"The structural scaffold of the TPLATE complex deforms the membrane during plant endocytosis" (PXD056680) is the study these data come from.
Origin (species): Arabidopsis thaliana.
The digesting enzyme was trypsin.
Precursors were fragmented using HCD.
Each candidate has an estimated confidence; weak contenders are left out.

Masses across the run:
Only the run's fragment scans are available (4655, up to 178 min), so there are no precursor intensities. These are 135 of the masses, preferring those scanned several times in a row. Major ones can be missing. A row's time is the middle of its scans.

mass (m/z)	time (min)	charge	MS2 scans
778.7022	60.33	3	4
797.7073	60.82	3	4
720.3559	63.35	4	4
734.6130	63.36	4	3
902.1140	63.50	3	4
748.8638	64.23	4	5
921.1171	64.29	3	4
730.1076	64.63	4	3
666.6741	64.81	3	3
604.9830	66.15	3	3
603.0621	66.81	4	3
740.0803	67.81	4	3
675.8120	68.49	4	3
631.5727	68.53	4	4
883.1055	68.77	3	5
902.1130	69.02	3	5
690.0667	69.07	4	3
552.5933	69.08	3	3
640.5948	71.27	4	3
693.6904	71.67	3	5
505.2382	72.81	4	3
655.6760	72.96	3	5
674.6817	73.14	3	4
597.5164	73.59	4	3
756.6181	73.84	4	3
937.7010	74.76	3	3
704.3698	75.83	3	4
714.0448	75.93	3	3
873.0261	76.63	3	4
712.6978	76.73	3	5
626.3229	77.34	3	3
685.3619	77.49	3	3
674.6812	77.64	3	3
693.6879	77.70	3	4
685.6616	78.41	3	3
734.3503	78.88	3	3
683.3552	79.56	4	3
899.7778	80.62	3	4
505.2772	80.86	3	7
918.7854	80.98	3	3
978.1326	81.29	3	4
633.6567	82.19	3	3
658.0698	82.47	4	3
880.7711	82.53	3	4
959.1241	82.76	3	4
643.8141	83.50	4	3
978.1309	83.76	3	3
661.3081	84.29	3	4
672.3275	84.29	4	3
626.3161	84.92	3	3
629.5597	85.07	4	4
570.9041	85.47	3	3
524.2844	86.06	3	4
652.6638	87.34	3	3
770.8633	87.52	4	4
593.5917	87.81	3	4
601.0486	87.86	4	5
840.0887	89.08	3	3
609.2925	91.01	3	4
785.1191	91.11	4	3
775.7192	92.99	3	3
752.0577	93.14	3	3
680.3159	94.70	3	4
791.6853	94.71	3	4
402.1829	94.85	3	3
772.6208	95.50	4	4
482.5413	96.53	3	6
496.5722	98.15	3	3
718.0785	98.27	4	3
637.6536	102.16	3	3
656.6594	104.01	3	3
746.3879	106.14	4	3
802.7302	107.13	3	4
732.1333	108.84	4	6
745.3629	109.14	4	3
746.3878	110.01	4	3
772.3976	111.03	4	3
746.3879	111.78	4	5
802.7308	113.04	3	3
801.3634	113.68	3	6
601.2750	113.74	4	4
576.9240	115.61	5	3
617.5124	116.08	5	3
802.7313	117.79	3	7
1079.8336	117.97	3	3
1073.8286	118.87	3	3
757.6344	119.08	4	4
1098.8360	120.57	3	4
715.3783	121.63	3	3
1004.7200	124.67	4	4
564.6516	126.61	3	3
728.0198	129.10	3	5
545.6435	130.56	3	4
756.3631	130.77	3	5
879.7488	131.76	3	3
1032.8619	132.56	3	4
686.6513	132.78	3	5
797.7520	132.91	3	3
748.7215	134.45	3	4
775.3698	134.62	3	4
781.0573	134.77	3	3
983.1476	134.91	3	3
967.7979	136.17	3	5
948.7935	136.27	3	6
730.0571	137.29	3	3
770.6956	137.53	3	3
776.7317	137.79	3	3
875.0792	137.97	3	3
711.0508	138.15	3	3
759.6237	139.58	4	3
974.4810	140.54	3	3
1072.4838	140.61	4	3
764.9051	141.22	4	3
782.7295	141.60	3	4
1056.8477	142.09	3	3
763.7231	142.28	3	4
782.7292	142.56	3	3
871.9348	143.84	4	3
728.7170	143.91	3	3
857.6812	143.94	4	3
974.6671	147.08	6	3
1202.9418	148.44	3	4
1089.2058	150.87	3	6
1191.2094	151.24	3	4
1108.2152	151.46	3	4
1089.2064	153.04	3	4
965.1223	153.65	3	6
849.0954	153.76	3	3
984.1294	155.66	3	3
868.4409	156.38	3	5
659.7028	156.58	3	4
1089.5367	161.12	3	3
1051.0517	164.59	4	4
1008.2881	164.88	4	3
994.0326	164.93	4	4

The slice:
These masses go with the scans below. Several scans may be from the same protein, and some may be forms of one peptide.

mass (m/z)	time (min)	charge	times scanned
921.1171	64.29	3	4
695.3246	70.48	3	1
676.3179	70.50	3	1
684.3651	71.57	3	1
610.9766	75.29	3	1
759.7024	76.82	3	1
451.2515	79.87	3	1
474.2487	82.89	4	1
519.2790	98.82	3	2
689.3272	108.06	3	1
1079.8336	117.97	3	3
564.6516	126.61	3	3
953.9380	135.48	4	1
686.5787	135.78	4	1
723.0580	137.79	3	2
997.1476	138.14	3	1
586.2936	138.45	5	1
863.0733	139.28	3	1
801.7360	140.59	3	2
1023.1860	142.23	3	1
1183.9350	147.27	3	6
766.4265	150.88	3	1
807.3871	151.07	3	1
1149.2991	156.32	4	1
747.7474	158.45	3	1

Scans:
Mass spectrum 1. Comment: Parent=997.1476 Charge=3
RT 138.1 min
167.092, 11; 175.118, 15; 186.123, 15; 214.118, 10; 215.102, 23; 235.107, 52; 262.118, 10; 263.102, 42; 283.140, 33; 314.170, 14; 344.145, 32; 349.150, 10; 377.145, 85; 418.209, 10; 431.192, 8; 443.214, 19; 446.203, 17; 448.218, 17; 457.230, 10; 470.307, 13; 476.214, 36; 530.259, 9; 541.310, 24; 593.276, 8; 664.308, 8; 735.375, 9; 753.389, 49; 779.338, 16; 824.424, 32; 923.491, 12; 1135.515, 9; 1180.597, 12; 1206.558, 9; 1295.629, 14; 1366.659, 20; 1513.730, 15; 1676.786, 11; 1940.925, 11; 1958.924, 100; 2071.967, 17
Putative peptide: DFNVVDVEIPGQYFADQEVAPDH(cam)TVK
Estimated probability: 70%
Protein: Uncharacterized protein (C24_LOCUS7997, A0A5S9WZ03), if the peptide is right
Assignments: 186.12: internal-NV-CO, 214.12: internal-NV, 215.10: internal-VD, 235.11: a2, 262.12: internal-FN, 263.10: b2, 283.14: internal-PGQ, 314.17: internal-VVD, 344.15: internal-DVE, 349.15: a3, 377.15: b3, 443.21: internal-VDVE, 446.20: internal-PGQY, 448.22: a4, 457.23: internal-DVEI, 476.21: b4, 541.31: y4, 664.31: internal-PGQYFA, 735.38: y6-H2O, 753.39: y6, 824.42: y7, 923.49: y8, 1180.60: y10, 1295.63: y11, 1366.66: y12, 1513.73: y13, 1676.79: y14, 1940.93: y17-H2O, 1958.92: y17

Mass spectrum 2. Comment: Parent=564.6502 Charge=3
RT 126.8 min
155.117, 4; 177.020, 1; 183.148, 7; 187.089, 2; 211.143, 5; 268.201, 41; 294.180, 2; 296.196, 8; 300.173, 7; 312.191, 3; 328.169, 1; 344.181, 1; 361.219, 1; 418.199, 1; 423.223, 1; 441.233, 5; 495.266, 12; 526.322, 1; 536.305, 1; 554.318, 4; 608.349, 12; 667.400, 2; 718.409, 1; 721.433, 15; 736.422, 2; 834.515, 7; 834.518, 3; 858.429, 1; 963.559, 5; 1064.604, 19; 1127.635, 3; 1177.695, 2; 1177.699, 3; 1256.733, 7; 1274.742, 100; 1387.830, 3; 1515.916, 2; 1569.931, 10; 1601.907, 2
Putative peptide: KQMDILIELKDAFK
Estimated probability: 90%
Protein: Phosphate transporter PHO1 homolog 1 (PHO1-H1, Q93ZF5)
Assignments: 294.18: y2, 361.22: y6²⁺, 608.35: y5, 718.41: y12²⁺, 721.43: y6, 963.56: y8

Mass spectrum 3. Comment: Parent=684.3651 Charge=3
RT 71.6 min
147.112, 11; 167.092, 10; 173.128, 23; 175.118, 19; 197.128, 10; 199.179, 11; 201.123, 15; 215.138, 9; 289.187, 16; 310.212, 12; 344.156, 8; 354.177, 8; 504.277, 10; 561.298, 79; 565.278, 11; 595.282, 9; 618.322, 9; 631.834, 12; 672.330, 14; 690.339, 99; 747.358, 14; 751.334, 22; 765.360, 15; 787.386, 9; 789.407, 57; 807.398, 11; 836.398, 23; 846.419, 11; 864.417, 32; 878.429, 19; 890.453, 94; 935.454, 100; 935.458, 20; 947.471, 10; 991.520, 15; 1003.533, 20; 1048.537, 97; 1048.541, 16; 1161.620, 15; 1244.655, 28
Putative peptide: AVAEH(cam)GELALITVEGSQAAK
Estimated probability: 45%
Not ruled out: AVAEHGE(cam)LALITVEGSQAAK (prob. 10%); AVAE(cam)HGELALITVEGSQAAK (prob. 10%); (cam)-AVAEHGELALITVEGSQAAK (prob. 10%)
Protein: Transducin/WD40 repeat-like superfamily protein (TWD40-2, F4KIH8), if the peptide is right
Assignments under the best match: 147.11: y1, 197.13: internal-IT-H2O, 201.12: y2-NH3, 215.14: internal-IT, 289.19: y3, 344.16: internal-GSQA, 504.28: y5, 561.30: y6, 565.28: b5, 631.83: b12²⁺, 672.33: y7-H2O, 690.34: y7, 751.33: b7, 789.41: y8, 864.42: b8, 890.45: y9, 935.46: b9, 1003.53: y10, 1048.54: b10, 1161.62: b11, 1244.66: b12-H2O

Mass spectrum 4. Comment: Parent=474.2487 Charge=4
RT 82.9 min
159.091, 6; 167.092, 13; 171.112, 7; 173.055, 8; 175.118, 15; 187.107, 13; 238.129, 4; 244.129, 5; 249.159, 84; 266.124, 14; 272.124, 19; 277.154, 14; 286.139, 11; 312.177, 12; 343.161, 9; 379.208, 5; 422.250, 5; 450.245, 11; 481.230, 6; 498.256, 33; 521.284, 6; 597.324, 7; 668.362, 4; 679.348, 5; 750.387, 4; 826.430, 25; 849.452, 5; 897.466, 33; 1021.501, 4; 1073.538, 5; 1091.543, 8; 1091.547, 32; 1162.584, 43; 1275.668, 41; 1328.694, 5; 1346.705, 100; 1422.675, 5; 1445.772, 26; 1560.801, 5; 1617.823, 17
Putative peptide: YLGDVAIAH(cam)ATGAVWHR
Estimated probability: 90%
Protein: Transducin/WD40 repeat-like superfamily protein (TWD40-2, F4KIH8)
Assignments: 159.09: imm(W), 171.11: internal-LG, 173.06: internal-GD, 175.12: y1, 238.13: internal-AH(cam)-CO, 249.16: a2, 266.12: internal-AH(cam), 272.12: internal-GDV, 277.15: b2, 286.14: internal-LGD, 312.18: y2, 343.16: internal-GDVA, 379.21: internal-IAH(cam), 450.25: internal-AIAH(cam), 481.23: y3-NH3, 498.26: y3, 597.32: y4, 668.36: y5, 826.43: y7, 897.47: y8, 1073.54: y9-H2O, 1091.55: y9, 1162.58: y10, 1275.67: y11, 1328.69: y12-H2O, 1346.71: y12, 1445.77: y13, 1560.80: y14, 1617.82: y15

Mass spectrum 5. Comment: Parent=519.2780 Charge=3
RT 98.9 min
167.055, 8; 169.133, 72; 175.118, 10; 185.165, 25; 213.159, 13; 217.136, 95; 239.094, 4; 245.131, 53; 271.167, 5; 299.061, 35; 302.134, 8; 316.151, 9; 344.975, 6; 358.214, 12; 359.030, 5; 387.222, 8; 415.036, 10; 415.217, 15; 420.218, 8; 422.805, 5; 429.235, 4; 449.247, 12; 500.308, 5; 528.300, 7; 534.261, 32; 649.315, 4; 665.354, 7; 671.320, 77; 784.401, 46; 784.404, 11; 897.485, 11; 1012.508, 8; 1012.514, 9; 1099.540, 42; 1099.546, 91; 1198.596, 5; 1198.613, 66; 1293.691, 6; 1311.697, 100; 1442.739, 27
Putative peptide: LMLVSDILHNSSAR
Estimated probability: 98%
Protein: Protein RRC1 (RRC1, Q9C5J3) (or a close relative)
Assignments: 175.12: y1, 185.17: internal-LV-CO, 213.16: internal-LV, 217.14: a2, 245.13: b2, 302.13: internal-VSD, 316.15: internal-SDI, 358.21: b3, 415.22: internal-LVSD, 420.22: y4, 429.24: internal-SDIL, 449.25: y8²⁺, 534.26: y5, 671.32: y6, 784.40: y7, 897.49: y8, 1012.51: y9, 1099.55: y10, 1198.61: y11, 1293.69: y12-H2O, 1311.70: y12, 1442.74: y13

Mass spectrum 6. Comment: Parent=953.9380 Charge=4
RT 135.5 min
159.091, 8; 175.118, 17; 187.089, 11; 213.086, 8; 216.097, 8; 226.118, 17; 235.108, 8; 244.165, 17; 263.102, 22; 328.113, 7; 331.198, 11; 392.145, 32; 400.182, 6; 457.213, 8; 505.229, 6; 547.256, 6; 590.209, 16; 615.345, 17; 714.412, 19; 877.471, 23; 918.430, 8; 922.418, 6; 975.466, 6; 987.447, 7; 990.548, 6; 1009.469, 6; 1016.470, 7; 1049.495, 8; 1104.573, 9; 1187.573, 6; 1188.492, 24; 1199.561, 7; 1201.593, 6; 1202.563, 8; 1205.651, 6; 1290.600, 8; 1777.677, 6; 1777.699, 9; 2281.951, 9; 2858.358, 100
Putative peptide: FDELPDDFDPSGRPGSFDDGDPQTTNLYVGNLSPK
Estimated probability: 90%
Protein: Protein RRC1 (RRC1, Q9C5J3)
Assignments: 235.11: a2, 244.17: y2, 263.10: b2, 328.11: internal-PDD, 331.20: y3, 392.15: b3, 505.23: b4, 590.21: internal-PDDFD, 615.35: y6, 714.41: y7, 877.47: y8, 1205.65: y11

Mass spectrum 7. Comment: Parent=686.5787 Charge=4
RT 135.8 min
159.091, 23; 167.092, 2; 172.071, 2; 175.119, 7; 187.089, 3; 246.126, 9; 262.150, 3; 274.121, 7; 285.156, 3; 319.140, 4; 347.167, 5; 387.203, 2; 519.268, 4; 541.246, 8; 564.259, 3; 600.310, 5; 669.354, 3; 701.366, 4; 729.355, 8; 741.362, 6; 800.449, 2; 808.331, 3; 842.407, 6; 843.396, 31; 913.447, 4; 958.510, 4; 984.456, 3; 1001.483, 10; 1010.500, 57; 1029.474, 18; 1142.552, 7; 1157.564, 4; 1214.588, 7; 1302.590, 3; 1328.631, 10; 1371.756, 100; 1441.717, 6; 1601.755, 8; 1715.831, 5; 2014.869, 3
Putative peptide: RGADSLENWLC(cam)INGFPATSIH(cam)GDR
Estimated probability: 70%
Protein: DEAD-box ATP-dependent RNA helicase 37 (RH37, Q84W89), if the peptide is right
Assignments: 159.09: imm(W), 172.07: internal-NG, 175.12: y1, 246.13: internal-LC(cam)-CO, 274.12: internal-LC(cam), 285.16: internal-ING, 319.14: internal-NGF, 347.17: y3, 387.20: internal-LC(cam)I, 541.25: y4, 600.31: b6, 729.36: b7, 741.36: y6, 842.41: y7, 843.40: b8, 913.45: y8, 1001.48: a9, 1010.50: y9, 1029.47: b9, 1142.55: b10, 1157.56: y10, 1214.59: y11, 1302.59: b11, 1328.63: y12, 1441.72: y13, 1601.76: y14

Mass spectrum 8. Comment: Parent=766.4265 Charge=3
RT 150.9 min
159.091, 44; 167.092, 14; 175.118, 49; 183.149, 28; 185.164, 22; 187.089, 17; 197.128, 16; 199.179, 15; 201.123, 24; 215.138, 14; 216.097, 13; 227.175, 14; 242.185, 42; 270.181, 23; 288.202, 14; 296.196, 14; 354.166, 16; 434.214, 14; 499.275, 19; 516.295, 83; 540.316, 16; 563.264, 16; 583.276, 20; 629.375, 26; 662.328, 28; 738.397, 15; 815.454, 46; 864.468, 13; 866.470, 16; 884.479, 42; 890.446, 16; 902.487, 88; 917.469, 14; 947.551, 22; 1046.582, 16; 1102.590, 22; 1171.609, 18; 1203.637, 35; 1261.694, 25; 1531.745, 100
Putative peptide: IGITQVGSQPITSISWLPMLR
Estimated probability: 90%
Protein: Transducin/WD40 repeat-like superfamily protein (AN1_LOCUS15418, A0A654FHP1)
Assignments: 159.09: imm(W), 175.12: y1, 197.13: internal-IT-H2O, 201.12: internal-SI, 215.14: internal-IT, 216.10: internal-SQ, 288.20: y2, 516.30: y4, 629.38: y5, 815.45: y6, 866.47: b9-H2O, 884.48: b9, 902.49: y7

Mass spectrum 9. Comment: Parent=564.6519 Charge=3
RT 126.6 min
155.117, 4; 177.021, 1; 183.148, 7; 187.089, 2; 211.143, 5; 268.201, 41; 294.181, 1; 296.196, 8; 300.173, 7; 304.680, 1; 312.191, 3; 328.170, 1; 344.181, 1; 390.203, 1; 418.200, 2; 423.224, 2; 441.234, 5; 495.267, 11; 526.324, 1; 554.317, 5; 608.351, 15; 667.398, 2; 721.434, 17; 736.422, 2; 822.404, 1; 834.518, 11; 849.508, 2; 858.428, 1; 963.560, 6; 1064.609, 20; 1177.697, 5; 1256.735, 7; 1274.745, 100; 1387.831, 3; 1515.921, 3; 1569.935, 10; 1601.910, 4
The same precursor as scan 2 and at about the same time. Recurring here: scan 2's y2, y5, y6 and y8.
Putative peptide: KQMDILIELKDAFK
Estimated probability: 90%
Protein: Phosphate transporter PHO1 homolog 1 (PHO1-H1, Q93ZF5)
Assignments: 294.18: y2, 304.68: y5²⁺, 608.35: y5, 721.43: y6, 963.56: y8

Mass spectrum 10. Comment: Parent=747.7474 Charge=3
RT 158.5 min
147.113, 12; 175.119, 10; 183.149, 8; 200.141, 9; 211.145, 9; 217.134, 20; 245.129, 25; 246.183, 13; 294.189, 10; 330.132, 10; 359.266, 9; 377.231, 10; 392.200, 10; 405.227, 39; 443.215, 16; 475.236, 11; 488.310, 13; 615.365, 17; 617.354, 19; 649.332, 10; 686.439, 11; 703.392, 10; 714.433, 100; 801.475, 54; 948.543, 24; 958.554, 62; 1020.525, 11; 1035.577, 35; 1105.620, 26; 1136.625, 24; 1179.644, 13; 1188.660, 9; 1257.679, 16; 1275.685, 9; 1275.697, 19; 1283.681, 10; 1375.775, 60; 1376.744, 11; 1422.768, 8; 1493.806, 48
Putative peptide: PGLHPLVPFFTSFIAEEIVK
Estimated probability: 99%
Protein: Transcription initiation factor TFIID subunit 6b (TAF6B, F4HVA6)
Assignments: 147.11: y1, 183.15: internal-PL-CO, 211.15: internal-PL, 217.13: internal-PF-CO, 245.13: internal-PF, 246.18: y2, 330.13: internal-AEE, 359.27: y3, 377.23: a4, 392.20: internal-PFF, 405.23: b4, 443.22: internal-IAEE, 488.31: y4, 615.37: b6, 617.35: y5, 686.44: a7, 714.43: b7, 801.48: y7, 948.54: y8, 958.55: b9, 1035.58: y9, 1105.62: b10, 1136.63: y10, 1188.66: b11-H2O, 1275.69: b12-H2O, 1422.77: b13-H2O

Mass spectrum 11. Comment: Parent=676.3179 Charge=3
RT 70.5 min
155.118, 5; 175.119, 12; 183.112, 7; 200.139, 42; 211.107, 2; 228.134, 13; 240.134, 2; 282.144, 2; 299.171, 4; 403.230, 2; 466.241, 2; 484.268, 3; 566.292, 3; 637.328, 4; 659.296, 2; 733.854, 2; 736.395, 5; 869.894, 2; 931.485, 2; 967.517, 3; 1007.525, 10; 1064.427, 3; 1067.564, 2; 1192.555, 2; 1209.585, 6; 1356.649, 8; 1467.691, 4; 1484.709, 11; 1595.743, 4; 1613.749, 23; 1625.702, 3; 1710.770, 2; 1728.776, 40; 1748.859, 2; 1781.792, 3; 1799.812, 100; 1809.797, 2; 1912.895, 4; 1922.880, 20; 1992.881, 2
Putative peptide: NLADEQFSDRDVAYIDR
Estimated probability: 99%
Protein: Protein kinase domain-containing protein (At1g16270, A0A5S9UQU0)
Assignments: 175.12: y1, 200.14: a2, 211.11: b2-NH3, 228.13: b2, 282.14: b3-NH3, 299.17: b3, 403.23: y3, 566.29: y4, 637.33: y5, 733.85: y12-H2O²⁺, 736.40: y6, 1007.53: y8, 1192.56: y10-NH3, 1209.59: y10, 1356.65: y11, 1467.69: y12-NH3, 1484.71: y12, 1595.74: y13-H2O, 1613.75: y13, 1710.77: y14-H2O, 1728.78: y14, 1781.79: y15-H2O, 1799.81: y15, 1912.90: y16

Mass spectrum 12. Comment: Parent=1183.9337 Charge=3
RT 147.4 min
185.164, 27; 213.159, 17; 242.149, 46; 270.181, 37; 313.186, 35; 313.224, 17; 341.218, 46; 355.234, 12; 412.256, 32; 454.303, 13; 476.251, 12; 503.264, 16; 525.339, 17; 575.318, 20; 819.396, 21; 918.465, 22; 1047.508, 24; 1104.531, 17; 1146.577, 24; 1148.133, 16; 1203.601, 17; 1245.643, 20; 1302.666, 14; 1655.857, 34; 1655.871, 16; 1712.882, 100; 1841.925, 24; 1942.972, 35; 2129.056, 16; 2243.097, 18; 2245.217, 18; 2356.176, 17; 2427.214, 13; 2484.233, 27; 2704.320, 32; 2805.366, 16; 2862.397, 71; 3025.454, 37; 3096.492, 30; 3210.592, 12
Putative peptide: VIGALAYGTGYGALNWTEPALE(cam)VVEVC(cam)RPC(cam)VK
Estimated probability: 40%
Not ruled out: VIGALAYGTGYGALNWTEPALEVVE(cam)VC(cam)RPC(cam)VK (prob. 25%); VIGALAYGTGYGALNWTE(cam)PALEVVEVC(cam)RPC(cam)VK (prob. 5%)
Protein: Protein TPLATE (TPLATE, F4J8D3), if the peptide is right
Assignments under the best match: 185.16: a2, 213.16: b2, 242.15: internal-IGA, 270.18: b3, 313.19: internal-GALA, 313.22: a4, 341.22: b4, 355.23: internal-IGAL, 454.30: b5, 503.26: y4, 525.34: b6, 819.40: y6, 918.47: y7, 1047.51: y8, 1146.58: y9, 1245.64: y10, 1712.88: y14, 1841.93: y15, 1942.97: y16, 2129.06: y17, 2243.10: y18, 2356.18: y19, 2427.21: y20, 2484.23: y21, 2704.32: y23, 2805.37: y24, 2862.40: y25, 3025.45: y26, 3096.49: y27

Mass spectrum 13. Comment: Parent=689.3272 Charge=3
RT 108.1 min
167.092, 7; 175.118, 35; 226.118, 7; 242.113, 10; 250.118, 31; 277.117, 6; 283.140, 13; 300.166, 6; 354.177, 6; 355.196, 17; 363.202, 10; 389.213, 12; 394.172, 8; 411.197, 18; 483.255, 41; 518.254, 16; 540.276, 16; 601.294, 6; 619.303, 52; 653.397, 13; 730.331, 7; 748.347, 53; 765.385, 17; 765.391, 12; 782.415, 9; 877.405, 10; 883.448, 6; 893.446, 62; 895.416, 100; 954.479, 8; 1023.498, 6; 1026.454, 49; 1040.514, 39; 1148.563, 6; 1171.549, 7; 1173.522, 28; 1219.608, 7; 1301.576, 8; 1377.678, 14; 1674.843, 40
Putative peptide: PSGIQGPQQFMFETEVDR
Estimated probability: 99%
Protein: Transducin/WD40 repeat-like superfamily protein (AN1_LOCUS15418, A0A654FHP1)
Assignments: 175.12: y1, 226.12: internal-PQ, 242.11: b3, 277.12: internal-FE, 283.14: internal-QGP, 354.18: internal-PQQ, 355.20: b4, 389.21: y3, 411.20: internal-QGPQ, 483.26: b5, 518.25: y4, 540.28: b6, 601.29: y5-H2O, 619.30: y5, 730.33: y6-H2O, 748.35: y6, 765.39: b8, 877.41: y7-H2O, 893.45: b9, 895.42: y7, 1026.45: y8, 1040.51: b10, 1171.55: b11, 1173.52: y9, 1301.58: y10

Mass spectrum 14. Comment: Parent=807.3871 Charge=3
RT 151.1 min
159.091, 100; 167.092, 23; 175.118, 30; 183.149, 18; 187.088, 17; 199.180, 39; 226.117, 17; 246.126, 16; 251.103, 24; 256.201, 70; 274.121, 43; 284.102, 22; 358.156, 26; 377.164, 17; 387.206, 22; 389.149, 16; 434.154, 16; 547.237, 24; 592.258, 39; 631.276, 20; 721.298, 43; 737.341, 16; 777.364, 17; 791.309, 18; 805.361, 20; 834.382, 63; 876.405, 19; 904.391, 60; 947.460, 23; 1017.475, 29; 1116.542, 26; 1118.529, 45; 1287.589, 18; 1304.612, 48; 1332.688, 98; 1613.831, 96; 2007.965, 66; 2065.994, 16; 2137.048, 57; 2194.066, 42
Putative peptide: IC(cam)LC(cam)LDEIVWNGLLENTDKD
Estimated probability: 99%
Protein: Coatomer subunit zeta (AT9943_LOCUS1327, A0A7G2DVM6)
Assignments: 159.09: imm(W), 246.13: a2, 274.12: b2, 377.16: y3, 387.21: b3, 389.15: internal-C(cam)LD, 434.15: internal-C(cam)LC(cam), 547.24: b4, 592.26: y5, 721.30: y6, 834.38: y7, 904.39: b7, 947.46: y8, 1017.48: b8, 1116.54: b9, 1118.53: y10, 1287.59: y11-NH3, 1304.61: y11

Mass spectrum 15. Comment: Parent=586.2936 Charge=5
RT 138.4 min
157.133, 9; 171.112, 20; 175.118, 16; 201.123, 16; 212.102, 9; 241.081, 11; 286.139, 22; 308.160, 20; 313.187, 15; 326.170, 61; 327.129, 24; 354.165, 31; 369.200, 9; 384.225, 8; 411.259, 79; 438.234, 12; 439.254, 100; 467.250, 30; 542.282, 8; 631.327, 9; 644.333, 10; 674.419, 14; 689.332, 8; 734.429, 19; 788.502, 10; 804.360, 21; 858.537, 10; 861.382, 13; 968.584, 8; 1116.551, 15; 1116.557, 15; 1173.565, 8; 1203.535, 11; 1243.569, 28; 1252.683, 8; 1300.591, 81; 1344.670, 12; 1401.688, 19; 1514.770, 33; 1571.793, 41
Putative peptide: GLDIPHVAHVVNFDLPNDIDDYVH(cam)R
Estimated probability: 35%
Protein: DEAD-box ATP-dependent RNA helicase 37 (RH37, Q84W89) (or a close relative), if the peptide is right
Assignments: 171.11: b2, 175.12: y1, 286.14: b3, 313.19: internal-VVN, 326.17: internal-DIP, 327.13: internal-PND, 369.20: y2, 439.25: internal-LDIP, 467.25: b13³⁺, 542.28: internal-PHVAH, 631.33: y4, 861.38: y6, 1203.54: y9, 1252.68: b12, 1300.59: y10, 1514.77: b14

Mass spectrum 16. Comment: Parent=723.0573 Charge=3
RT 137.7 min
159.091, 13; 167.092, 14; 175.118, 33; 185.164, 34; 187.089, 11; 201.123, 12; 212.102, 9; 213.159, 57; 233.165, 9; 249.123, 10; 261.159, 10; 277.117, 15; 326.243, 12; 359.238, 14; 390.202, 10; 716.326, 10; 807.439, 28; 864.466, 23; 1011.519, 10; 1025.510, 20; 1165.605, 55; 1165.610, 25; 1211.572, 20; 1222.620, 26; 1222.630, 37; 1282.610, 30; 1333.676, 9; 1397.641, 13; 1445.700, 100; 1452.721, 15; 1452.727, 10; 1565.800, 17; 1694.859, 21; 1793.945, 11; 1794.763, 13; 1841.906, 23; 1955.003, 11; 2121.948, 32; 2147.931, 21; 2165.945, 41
Putative peptide: VLIFEITEPNFPVH(cam)EAVR
Estimated probability: 55%
Not ruled out: VLIFEITEPNFPVHE(cam)AVR (prob. 15%)
Protein: DNA-damage-repair/toleration protein 111 (DRT111, P42698), if the peptide is right
Assignments under the best match: 175.12: y1, 185.16: a2, 213.16: b2, 326.24: b3, 390.20: internal-IFE, 864.47: y7, 1222.63: y10, 1333.68: y11-H2O, 1452.72: y12, 1565.80: y13, 1694.86: y14, 1841.91: y15, 1955.00: y16

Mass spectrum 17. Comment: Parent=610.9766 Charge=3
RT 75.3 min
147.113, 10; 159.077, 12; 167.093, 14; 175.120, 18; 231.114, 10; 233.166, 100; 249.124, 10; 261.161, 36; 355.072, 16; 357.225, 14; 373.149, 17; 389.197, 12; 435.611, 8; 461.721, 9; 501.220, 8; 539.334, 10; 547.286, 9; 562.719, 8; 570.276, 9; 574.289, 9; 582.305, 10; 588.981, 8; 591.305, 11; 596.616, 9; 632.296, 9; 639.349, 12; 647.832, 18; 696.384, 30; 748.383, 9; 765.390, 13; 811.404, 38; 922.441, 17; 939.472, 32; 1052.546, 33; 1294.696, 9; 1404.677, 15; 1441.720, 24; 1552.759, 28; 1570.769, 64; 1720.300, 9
Putative peptide: FLEFNQLQDGGH(cam)QLK
Estimated probability: 70%
Protein: Protein PAT1 homolog (PAT1, Q0WPK4), if the peptide is right
Assignments: 147.11: y1, 233.17: a2, 261.16: b2, 461.72: y8-NH3²⁺, 582.31: y10-NH3²⁺, 639.35: y5, 647.83: y11²⁺, 696.38: y6, 811.40: y7, 922.44: y8-NH3, 939.47: y8, 1052.55: y9, 1441.72: y12, 1552.76: y13-H2O, 1570.77: y13

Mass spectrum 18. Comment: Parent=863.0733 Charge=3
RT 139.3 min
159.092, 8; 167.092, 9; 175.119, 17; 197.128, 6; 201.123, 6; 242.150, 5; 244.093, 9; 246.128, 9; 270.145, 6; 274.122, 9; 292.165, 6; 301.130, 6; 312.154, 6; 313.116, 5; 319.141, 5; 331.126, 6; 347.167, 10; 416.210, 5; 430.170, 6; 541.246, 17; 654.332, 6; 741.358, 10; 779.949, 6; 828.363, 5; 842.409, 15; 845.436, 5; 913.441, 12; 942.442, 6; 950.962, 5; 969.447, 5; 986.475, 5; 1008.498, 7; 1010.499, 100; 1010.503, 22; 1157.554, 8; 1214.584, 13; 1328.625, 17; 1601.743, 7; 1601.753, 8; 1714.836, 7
Putative peptide: GADSLENWLC(cam)INGFPATSIH(cam)GDR
Estimated probability: 70%
Protein: DEAD-box ATP-dependent RNA helicase 37 (RH37, Q84W89), if the peptide is right
Assignments: 159.09: imm(W), 175.12: y1, 201.12: internal-SL, 244.09: b3, 246.13: internal-LC(cam)-CO, 270.15: internal-PAT, 274.12: internal-LC(cam), 301.13: internal-NW, 313.12: b4-H2O, 319.14: internal-NGF, 331.13: b4, 347.17: y3, 430.17: internal-ENW, 541.25: y4, 654.33: y5, 741.36: y6, 842.41: y7, 913.44: y8, 942.44: y16-NH3²⁺, 950.96: y16²⁺, 969.45: b9-NH3, 986.48: b9, 1010.50: y9, 1157.55: y10, 1214.58: y11, 1328.63: y12, 1601.75: y14, 1714.84: y15

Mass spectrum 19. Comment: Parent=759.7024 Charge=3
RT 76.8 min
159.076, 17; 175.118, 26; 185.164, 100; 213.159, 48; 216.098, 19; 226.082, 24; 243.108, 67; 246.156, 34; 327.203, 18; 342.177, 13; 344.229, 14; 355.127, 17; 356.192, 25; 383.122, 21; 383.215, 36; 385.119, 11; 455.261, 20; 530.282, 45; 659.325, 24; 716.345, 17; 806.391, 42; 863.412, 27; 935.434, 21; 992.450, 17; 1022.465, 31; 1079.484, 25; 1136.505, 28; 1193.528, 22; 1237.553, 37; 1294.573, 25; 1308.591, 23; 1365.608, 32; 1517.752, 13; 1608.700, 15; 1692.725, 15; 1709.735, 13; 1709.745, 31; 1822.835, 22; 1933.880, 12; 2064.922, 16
Putative peptide: IVNQLTNE(cam)ATNSEFEFHAR
Estimated probability: 55%
Not ruled out: IVNQLTNEATNSE(cam)FEFHAR (prob. 10%); IVNQLTNEATNSEFE(cam)FHAR (prob. 5%)
Protein: SH3 domain-containing protein (TASH3, F4IL68), if the peptide is right
Assignments under the best match: 175.12: y1, 185.16: a2, 213.16: b2, 216.10: internal-TN, 243.11: internal-NQ, 246.16: y2, 327.20: b3, 342.18: internal-VNQ, 356.19: internal-NQL, 383.22: y3, 455.26: b4, 530.28: y4, 659.33: y5, 806.39: y6, 935.43: y7, 1022.47: y8, 1136.51: y9, 1237.55: y10, 1308.59: y11, 1608.70: y13, 1692.73: y14-NH3, 1709.75: y14, 1822.84: y15, 1933.88: y16-NH3, 2064.92: y17

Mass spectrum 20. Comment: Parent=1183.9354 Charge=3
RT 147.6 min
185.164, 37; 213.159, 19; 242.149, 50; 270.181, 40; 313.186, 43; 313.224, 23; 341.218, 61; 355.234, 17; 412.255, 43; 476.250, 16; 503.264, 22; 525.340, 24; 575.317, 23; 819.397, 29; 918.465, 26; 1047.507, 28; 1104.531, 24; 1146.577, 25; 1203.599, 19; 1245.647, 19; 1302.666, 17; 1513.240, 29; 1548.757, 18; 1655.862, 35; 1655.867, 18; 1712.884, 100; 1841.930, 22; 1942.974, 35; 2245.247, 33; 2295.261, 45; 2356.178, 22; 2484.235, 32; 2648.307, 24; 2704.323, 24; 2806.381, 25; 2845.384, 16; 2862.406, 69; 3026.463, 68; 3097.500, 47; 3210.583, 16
Putative peptide: VIGALAYGTGYGALNWTE(cam)PALEVVEVC(cam)RPC(cam)VK
Estimated probability: 25%
Not ruled out: VIGALAYGTGYGALNWTEPALEVVE(cam)VC(cam)RPC(cam)VK (prob. 25%); VIGALAYGTGYGALNWTEPALE(cam)VVEVC(cam)RPC(cam)VK (prob. 25%)
Protein: Protein TPLATE (TPLATE, F4J8D3), if the peptide is right
Assignments under the best match: 185.16: a2, 213.16: b2, 242.15: internal-IGA, 270.18: b3, 313.19: internal-GALA, 313.22: a4, 341.22: b4, 355.23: internal-IGAL, 503.26: y4, 525.34: b6, 819.40: y6, 918.47: y7, 1047.51: y8, 1146.58: y9, 1245.65: y10, 1513.24: y26²⁺, 1548.76: y27²⁺, 1655.86: y14, 1841.93: y15, 1942.97: y16, 2356.18: y19, 2484.24: y21, 2704.32: y23, 2845.38: y25-NH3, 2862.41: y25

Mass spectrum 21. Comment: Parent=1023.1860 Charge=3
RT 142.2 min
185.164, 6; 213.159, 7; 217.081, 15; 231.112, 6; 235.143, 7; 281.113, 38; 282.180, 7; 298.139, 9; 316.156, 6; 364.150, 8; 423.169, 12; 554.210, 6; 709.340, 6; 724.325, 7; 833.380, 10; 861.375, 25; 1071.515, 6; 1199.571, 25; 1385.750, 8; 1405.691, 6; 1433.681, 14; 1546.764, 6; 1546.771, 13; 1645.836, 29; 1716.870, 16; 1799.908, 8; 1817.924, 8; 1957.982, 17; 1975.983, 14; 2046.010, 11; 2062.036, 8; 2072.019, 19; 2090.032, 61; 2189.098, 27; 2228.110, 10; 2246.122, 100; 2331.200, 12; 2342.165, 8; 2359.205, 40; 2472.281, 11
Putative peptide: VYC(cam)MVAHPLQPHLVATGTNVGIIVSEFD
Estimated probability: 99%
Protein: Transducin/WD40 repeat-like superfamily protein (TWD40-2, F4KIH8)
Assignments: 185.16: internal-LV-CO, 213.16: internal-LV, 217.08: internal-SE, 235.14: a2, 281.11: y2, 364.15: internal-SEF, 423.17: b3, 554.21: b4, 709.34: y6, 833.38: a7, 861.38: b7, 1071.52: b9, 1199.57: b10, 1405.69: y14-NH3, 1433.68: b12, 1546.76: b13, 1645.84: b14, 1716.87: b15, 1799.91: b16-H2O, 1817.92: b16, 1957.98: b18-H2O, 1975.98: b18, 2062.04: a19, 2072.02: b19-H2O, 2090.03: b19, 2189.10: b20, 2228.11: b21-H2O, 2246.12: b21, 2331.20: a22, 2342.17: b22-NH3, 2359.21: b22, 2472.28: b23

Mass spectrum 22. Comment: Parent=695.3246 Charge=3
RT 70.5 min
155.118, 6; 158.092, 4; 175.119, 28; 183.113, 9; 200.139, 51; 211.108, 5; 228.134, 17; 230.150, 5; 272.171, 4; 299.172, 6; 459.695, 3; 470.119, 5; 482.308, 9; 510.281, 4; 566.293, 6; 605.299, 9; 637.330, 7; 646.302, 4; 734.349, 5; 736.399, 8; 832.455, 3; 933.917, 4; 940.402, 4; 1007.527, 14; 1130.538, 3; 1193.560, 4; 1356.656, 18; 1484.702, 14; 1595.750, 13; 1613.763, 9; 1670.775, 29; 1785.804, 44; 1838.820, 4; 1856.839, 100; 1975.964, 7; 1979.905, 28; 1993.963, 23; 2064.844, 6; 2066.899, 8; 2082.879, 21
Putative peptide: NLAD(cam)EQFSDRDVAYIDR
Estimated probability: 40%
Not ruled out: NLADE(cam)QFSDRDVAYIDR (prob. 30%)
Protein: Protein kinase domain-containing protein (At1g16270, A0A5S9UQU0), if the peptide is right
Assignments under the best match: 158.09: y1-NH3, 175.12: y1, 200.14: a2, 211.11: b2-NH3, 228.13: b2, 299.17: b3, 566.29: y4, 605.30: y10²⁺, 637.33: y5, 734.35: y12-NH3²⁺, 736.40: y6, 1007.53: y8, 1356.66: y11, 1484.70: y12, 1595.75: y13-H2O, 1613.76: y13, 1785.80: y14, 1838.82: y15-H2O, 1856.84: y15

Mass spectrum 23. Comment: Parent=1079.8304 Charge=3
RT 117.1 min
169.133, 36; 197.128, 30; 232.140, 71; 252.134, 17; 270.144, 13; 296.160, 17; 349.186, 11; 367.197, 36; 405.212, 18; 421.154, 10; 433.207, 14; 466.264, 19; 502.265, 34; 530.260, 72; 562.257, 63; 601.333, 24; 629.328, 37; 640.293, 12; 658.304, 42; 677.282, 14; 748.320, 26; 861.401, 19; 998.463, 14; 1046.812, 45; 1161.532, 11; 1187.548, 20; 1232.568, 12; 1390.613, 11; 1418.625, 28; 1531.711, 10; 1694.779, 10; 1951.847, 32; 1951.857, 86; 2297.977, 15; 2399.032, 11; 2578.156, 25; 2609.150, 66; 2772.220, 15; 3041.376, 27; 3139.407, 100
Putative peptide: VPPTAYPLTGSSDPC(cam)YIE(cam)AYHLADTNDGR
Estimated probability: 75%
Protein: Protein TPLATE (TPLATE, F4J8D3), if the peptide is right
Assignments: 169.13: a2, 197.13: b2, 232.14: y2, 252.13: internal-PTA-H2O, 270.14: internal-PTA, 296.16: internal-PPT, 367.20: internal-PPTA, 421.15: internal-PC(cam)Y, 433.21: internal-PTAY, 466.26: b5, 530.26: internal-PPTAY, 562.26: y5, 601.33: a6, 629.33: b6, 677.28: y6, 748.32: y7, 861.40: y8, 998.46: y9, 1046.81: y28³⁺, 1161.53: y10, 1232.57: y11, 1418.63: y12, 1531.71: y13, 1694.78: y14, 1951.86: y16, 2297.98: y20, 2399.03: y21, 2609.15: y23, 2772.22: y24, 3041.38: y27

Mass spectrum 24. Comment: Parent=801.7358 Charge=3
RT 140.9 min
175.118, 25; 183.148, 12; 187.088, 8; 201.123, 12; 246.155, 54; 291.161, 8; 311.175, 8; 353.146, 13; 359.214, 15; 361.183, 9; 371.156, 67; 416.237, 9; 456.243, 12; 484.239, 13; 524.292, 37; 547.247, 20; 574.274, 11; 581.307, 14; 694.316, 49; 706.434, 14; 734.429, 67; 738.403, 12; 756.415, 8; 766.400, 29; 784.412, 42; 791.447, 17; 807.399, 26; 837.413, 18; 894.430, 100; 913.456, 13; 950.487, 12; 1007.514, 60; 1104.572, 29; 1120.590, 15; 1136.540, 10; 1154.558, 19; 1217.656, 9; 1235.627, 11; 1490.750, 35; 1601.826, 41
Putative peptide: none found

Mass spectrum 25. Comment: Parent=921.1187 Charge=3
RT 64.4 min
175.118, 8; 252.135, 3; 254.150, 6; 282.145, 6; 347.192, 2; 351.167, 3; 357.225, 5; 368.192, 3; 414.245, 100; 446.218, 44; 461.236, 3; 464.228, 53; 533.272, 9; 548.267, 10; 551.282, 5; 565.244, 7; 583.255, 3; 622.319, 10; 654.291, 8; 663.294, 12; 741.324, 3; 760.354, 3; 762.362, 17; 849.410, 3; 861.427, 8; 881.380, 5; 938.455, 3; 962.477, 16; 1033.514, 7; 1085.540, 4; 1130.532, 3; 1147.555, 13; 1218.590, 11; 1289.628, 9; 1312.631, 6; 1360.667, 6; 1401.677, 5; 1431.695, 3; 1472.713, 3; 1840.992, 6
Putative peptide: KGLIGNMNDADKINQDAALAM(ox)GEGAAR as its M+1 isotope
Estimated probability: 45%
Protein: Protein RRC1-like (At5g10800, F4KIA8), if the peptide is right
Assignments: 175.12: y1, 252.14: y5²⁺, 446.22: y9²⁺, 760.35: y8-H2O, 962.48: y10, 1033.51: y11, 1130.53: y12-H2O

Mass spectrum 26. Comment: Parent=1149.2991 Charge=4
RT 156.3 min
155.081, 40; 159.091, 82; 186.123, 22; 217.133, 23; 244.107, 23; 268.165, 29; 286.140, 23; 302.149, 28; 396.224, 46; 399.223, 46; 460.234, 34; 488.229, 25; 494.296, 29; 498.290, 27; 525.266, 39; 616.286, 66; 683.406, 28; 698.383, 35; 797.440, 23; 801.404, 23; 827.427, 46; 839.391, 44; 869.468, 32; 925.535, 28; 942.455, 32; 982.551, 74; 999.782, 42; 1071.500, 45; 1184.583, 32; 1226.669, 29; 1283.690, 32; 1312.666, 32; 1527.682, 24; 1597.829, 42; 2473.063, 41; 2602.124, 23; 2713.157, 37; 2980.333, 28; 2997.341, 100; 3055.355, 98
Putative peptide: GKPTSLVE(cam)LPFGWQPGIQEGAADWDEDWDKLEDEGFTFVK
Estimated probability: 40%
Protein: Calcium-binding EF hand family protein (AN1_LOCUS2300, A0A654ECX6), if the peptide is right
Assignments: 155.08: internal-PG, 159.09: imm(W), 186.12: b2, 244.11: internal-GW, 268.17: internal-PGI, 286.14: internal-VE(cam), 302.15: internal-PFG, 396.22: internal-QPGI, 399.22: internal-LVE(cam), 488.23: internal-PFGW, 494.30: y4, 498.29: internal-PTSLV, 525.27: internal-PGIQE, 616.29: internal-PFGWQ, 683.41: b7, 698.38: y6, 827.43: y7, 869.47: b8, 942.46: y8, 982.55: b9, 999.78: y26³⁺, 1071.50: y9, 1184.58: y10, 1226.67: b11, 1283.69: b12, 1312.67: y11, 1597.83: b14, 2473.06: y21, 2602.12: y22, 2713.16: y23-NH3, 2980.33: y26-NH3, 2997.34: y26

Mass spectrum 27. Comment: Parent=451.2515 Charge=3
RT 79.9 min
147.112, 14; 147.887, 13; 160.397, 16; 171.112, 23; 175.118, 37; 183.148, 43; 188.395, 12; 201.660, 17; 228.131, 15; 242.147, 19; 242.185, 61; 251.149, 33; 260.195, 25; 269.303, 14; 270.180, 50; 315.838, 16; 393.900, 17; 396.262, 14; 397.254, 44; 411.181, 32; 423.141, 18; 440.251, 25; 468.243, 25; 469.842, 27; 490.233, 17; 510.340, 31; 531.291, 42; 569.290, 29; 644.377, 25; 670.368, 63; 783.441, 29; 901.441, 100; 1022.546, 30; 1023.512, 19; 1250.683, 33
Putative peptide: TPLQELC(cam)LHIK
Estimated probability: 99%
Protein: DExH-box ATP-dependent RNA helicase DExH1 (At2g35920, F4ILR7)
Assignments: 147.11: y1, 171.11: a2, 242.19: y2-H2O, 260.20: y2, 397.25: y3, 411.18: internal-C(cam)LH, 440.25: b4, 468.24: internal-PLQE, 510.34: y4, 569.29: b5, 670.37: y5, 783.44: y6, 1022.55: y8-H2O, 1023.51: y8-NH3, 1250.68: y10

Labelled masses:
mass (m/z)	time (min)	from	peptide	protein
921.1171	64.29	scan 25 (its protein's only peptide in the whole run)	KGLIGNMNDADKINQDAALAM(ox)GEGAAR as its M+1 isotope (only a guess)	At5g10800, if the peptide is right (rests on one peptide)
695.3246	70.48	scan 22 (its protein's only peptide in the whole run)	NLAD(cam)EQFSDRDVAYIDR (only a guess)	Protein kinase domain-containing protein (A0A5S9UQU0), if the peptide is right (rests on one peptide)
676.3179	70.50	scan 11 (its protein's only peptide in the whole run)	NLADEQFSDRDVAYIDR	Protein kinase domain-containing protein (A0A5S9UQU0) (rests on one peptide)
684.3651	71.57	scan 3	AVAEH(cam)GELALITVEGSQAAK (only a guess)	TWD40-2, if the peptide is right
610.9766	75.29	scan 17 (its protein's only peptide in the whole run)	FLEFNQLQDGGH(cam)QLK (uncertain)	PAT1, if the peptide is right (rests on one peptide)
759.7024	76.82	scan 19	IVNQLTNE(cam)ATNSEFEFHAR (uncertain)	TASH3, if the peptide is right
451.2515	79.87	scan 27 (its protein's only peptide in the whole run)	TPLQELC(cam)LHIK	At2g35920 (rests on one peptide)
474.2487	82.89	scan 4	YLGDVAIAH(cam)ATGAVWHR	TWD40-2
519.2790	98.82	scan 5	LMLVSDILHNSSAR	RRC1 (or a close relative)
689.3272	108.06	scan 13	PSGIQGPQQFMFETEVDR	Transducin/WD40 repeat-like superfamily protein (A0A654FHP1)
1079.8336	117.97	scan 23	VPPTAYPLTGSSDPC(cam)YIE(cam)AYHLADTNDGR (uncertain)	TPLATE, if the peptide is right
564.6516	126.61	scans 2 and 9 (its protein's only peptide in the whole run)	KQMDILIELKDAFK	PHO1-H1 (rests on one peptide)
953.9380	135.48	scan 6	FDELPDDFDPSGRPGSFDDGDPQTTNLYVGNLSPK	RRC1
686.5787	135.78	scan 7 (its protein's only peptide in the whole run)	RGADSLENWLC(cam)INGFPATSIH(cam)GDR (uncertain)	RH37, if the peptide is right (rests on one peptide)
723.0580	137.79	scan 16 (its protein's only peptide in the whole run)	VLIFEITEPNFPVH(cam)EAVR (uncertain)	DRT111, if the peptide is right (rests on one peptide)
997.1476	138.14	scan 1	DFNVVDVEIPGQYFADQEVAPDH(cam)TVK (uncertain)	Uncharacterized protein (A0A5S9WZ03), if the peptide is right
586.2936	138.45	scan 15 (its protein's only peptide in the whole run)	GLDIPHVAHVVNFDLPNDIDDYVH(cam)R (only a guess)	RH37 (or a close relative), if the peptide is right (rests on one peptide)
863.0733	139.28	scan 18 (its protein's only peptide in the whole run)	GADSLENWLC(cam)INGFPATSIH(cam)GDR (uncertain)	RH37, if the peptide is right (rests on one peptide)
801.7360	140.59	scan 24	not assigned	-
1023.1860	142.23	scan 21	VYC(cam)MVAHPLQPHLVATGTNVGIIVSEFD	TWD40-2
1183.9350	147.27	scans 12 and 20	VIGALAYGTGYGALNWTEPALE(cam)VVEVC(cam)RPC(cam)VK (only a guess)	TPLATE, if the peptide is right
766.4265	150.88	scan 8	IGITQVGSQPITSISWLPMLR	Transducin/WD40 repeat-like superfamily protein (A0A654FHP1)
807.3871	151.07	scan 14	IC(cam)LC(cam)LDEIVWNGLLENTDKD	Coatomer subunit zeta (A0A7G2DVM6)
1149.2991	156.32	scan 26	GKPTSLVE(cam)LPFGWQPGIQEGAADWDEDWDKLEDEGFTFVK (only a guess)	Calcium-binding EF hand family protein (A0A654ECX6), if the peptide is right
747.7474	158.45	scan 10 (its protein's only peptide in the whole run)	PGLHPLVPFFTSFIAEEIVK	TAF6B (rests on one peptide)

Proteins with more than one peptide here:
- Scans 4 and 21: 2 peptides of Transducin/WD40 repeat-like superfamily protein (TWD40-2, F4KIH8). These scans cover residues 372-399 and 716-732 of its 1377 residues. Scan 3 may belong here too.
- Scans 5 and 6: 2 peptides of Protein RRC1 (RRC1, Q9C5J3). These scans cover residues 155-189 and 498-511 of its 946 residues. 1 of the peptides could also come from a close relative.
- Scans 8 and 13: 2 peptides of Transducin/WD40 repeat-like superfamily protein (AN1_LOCUS15418, A0A654FHP1). These scans cover residues 239-259 and 608-625 of its 1584 residues.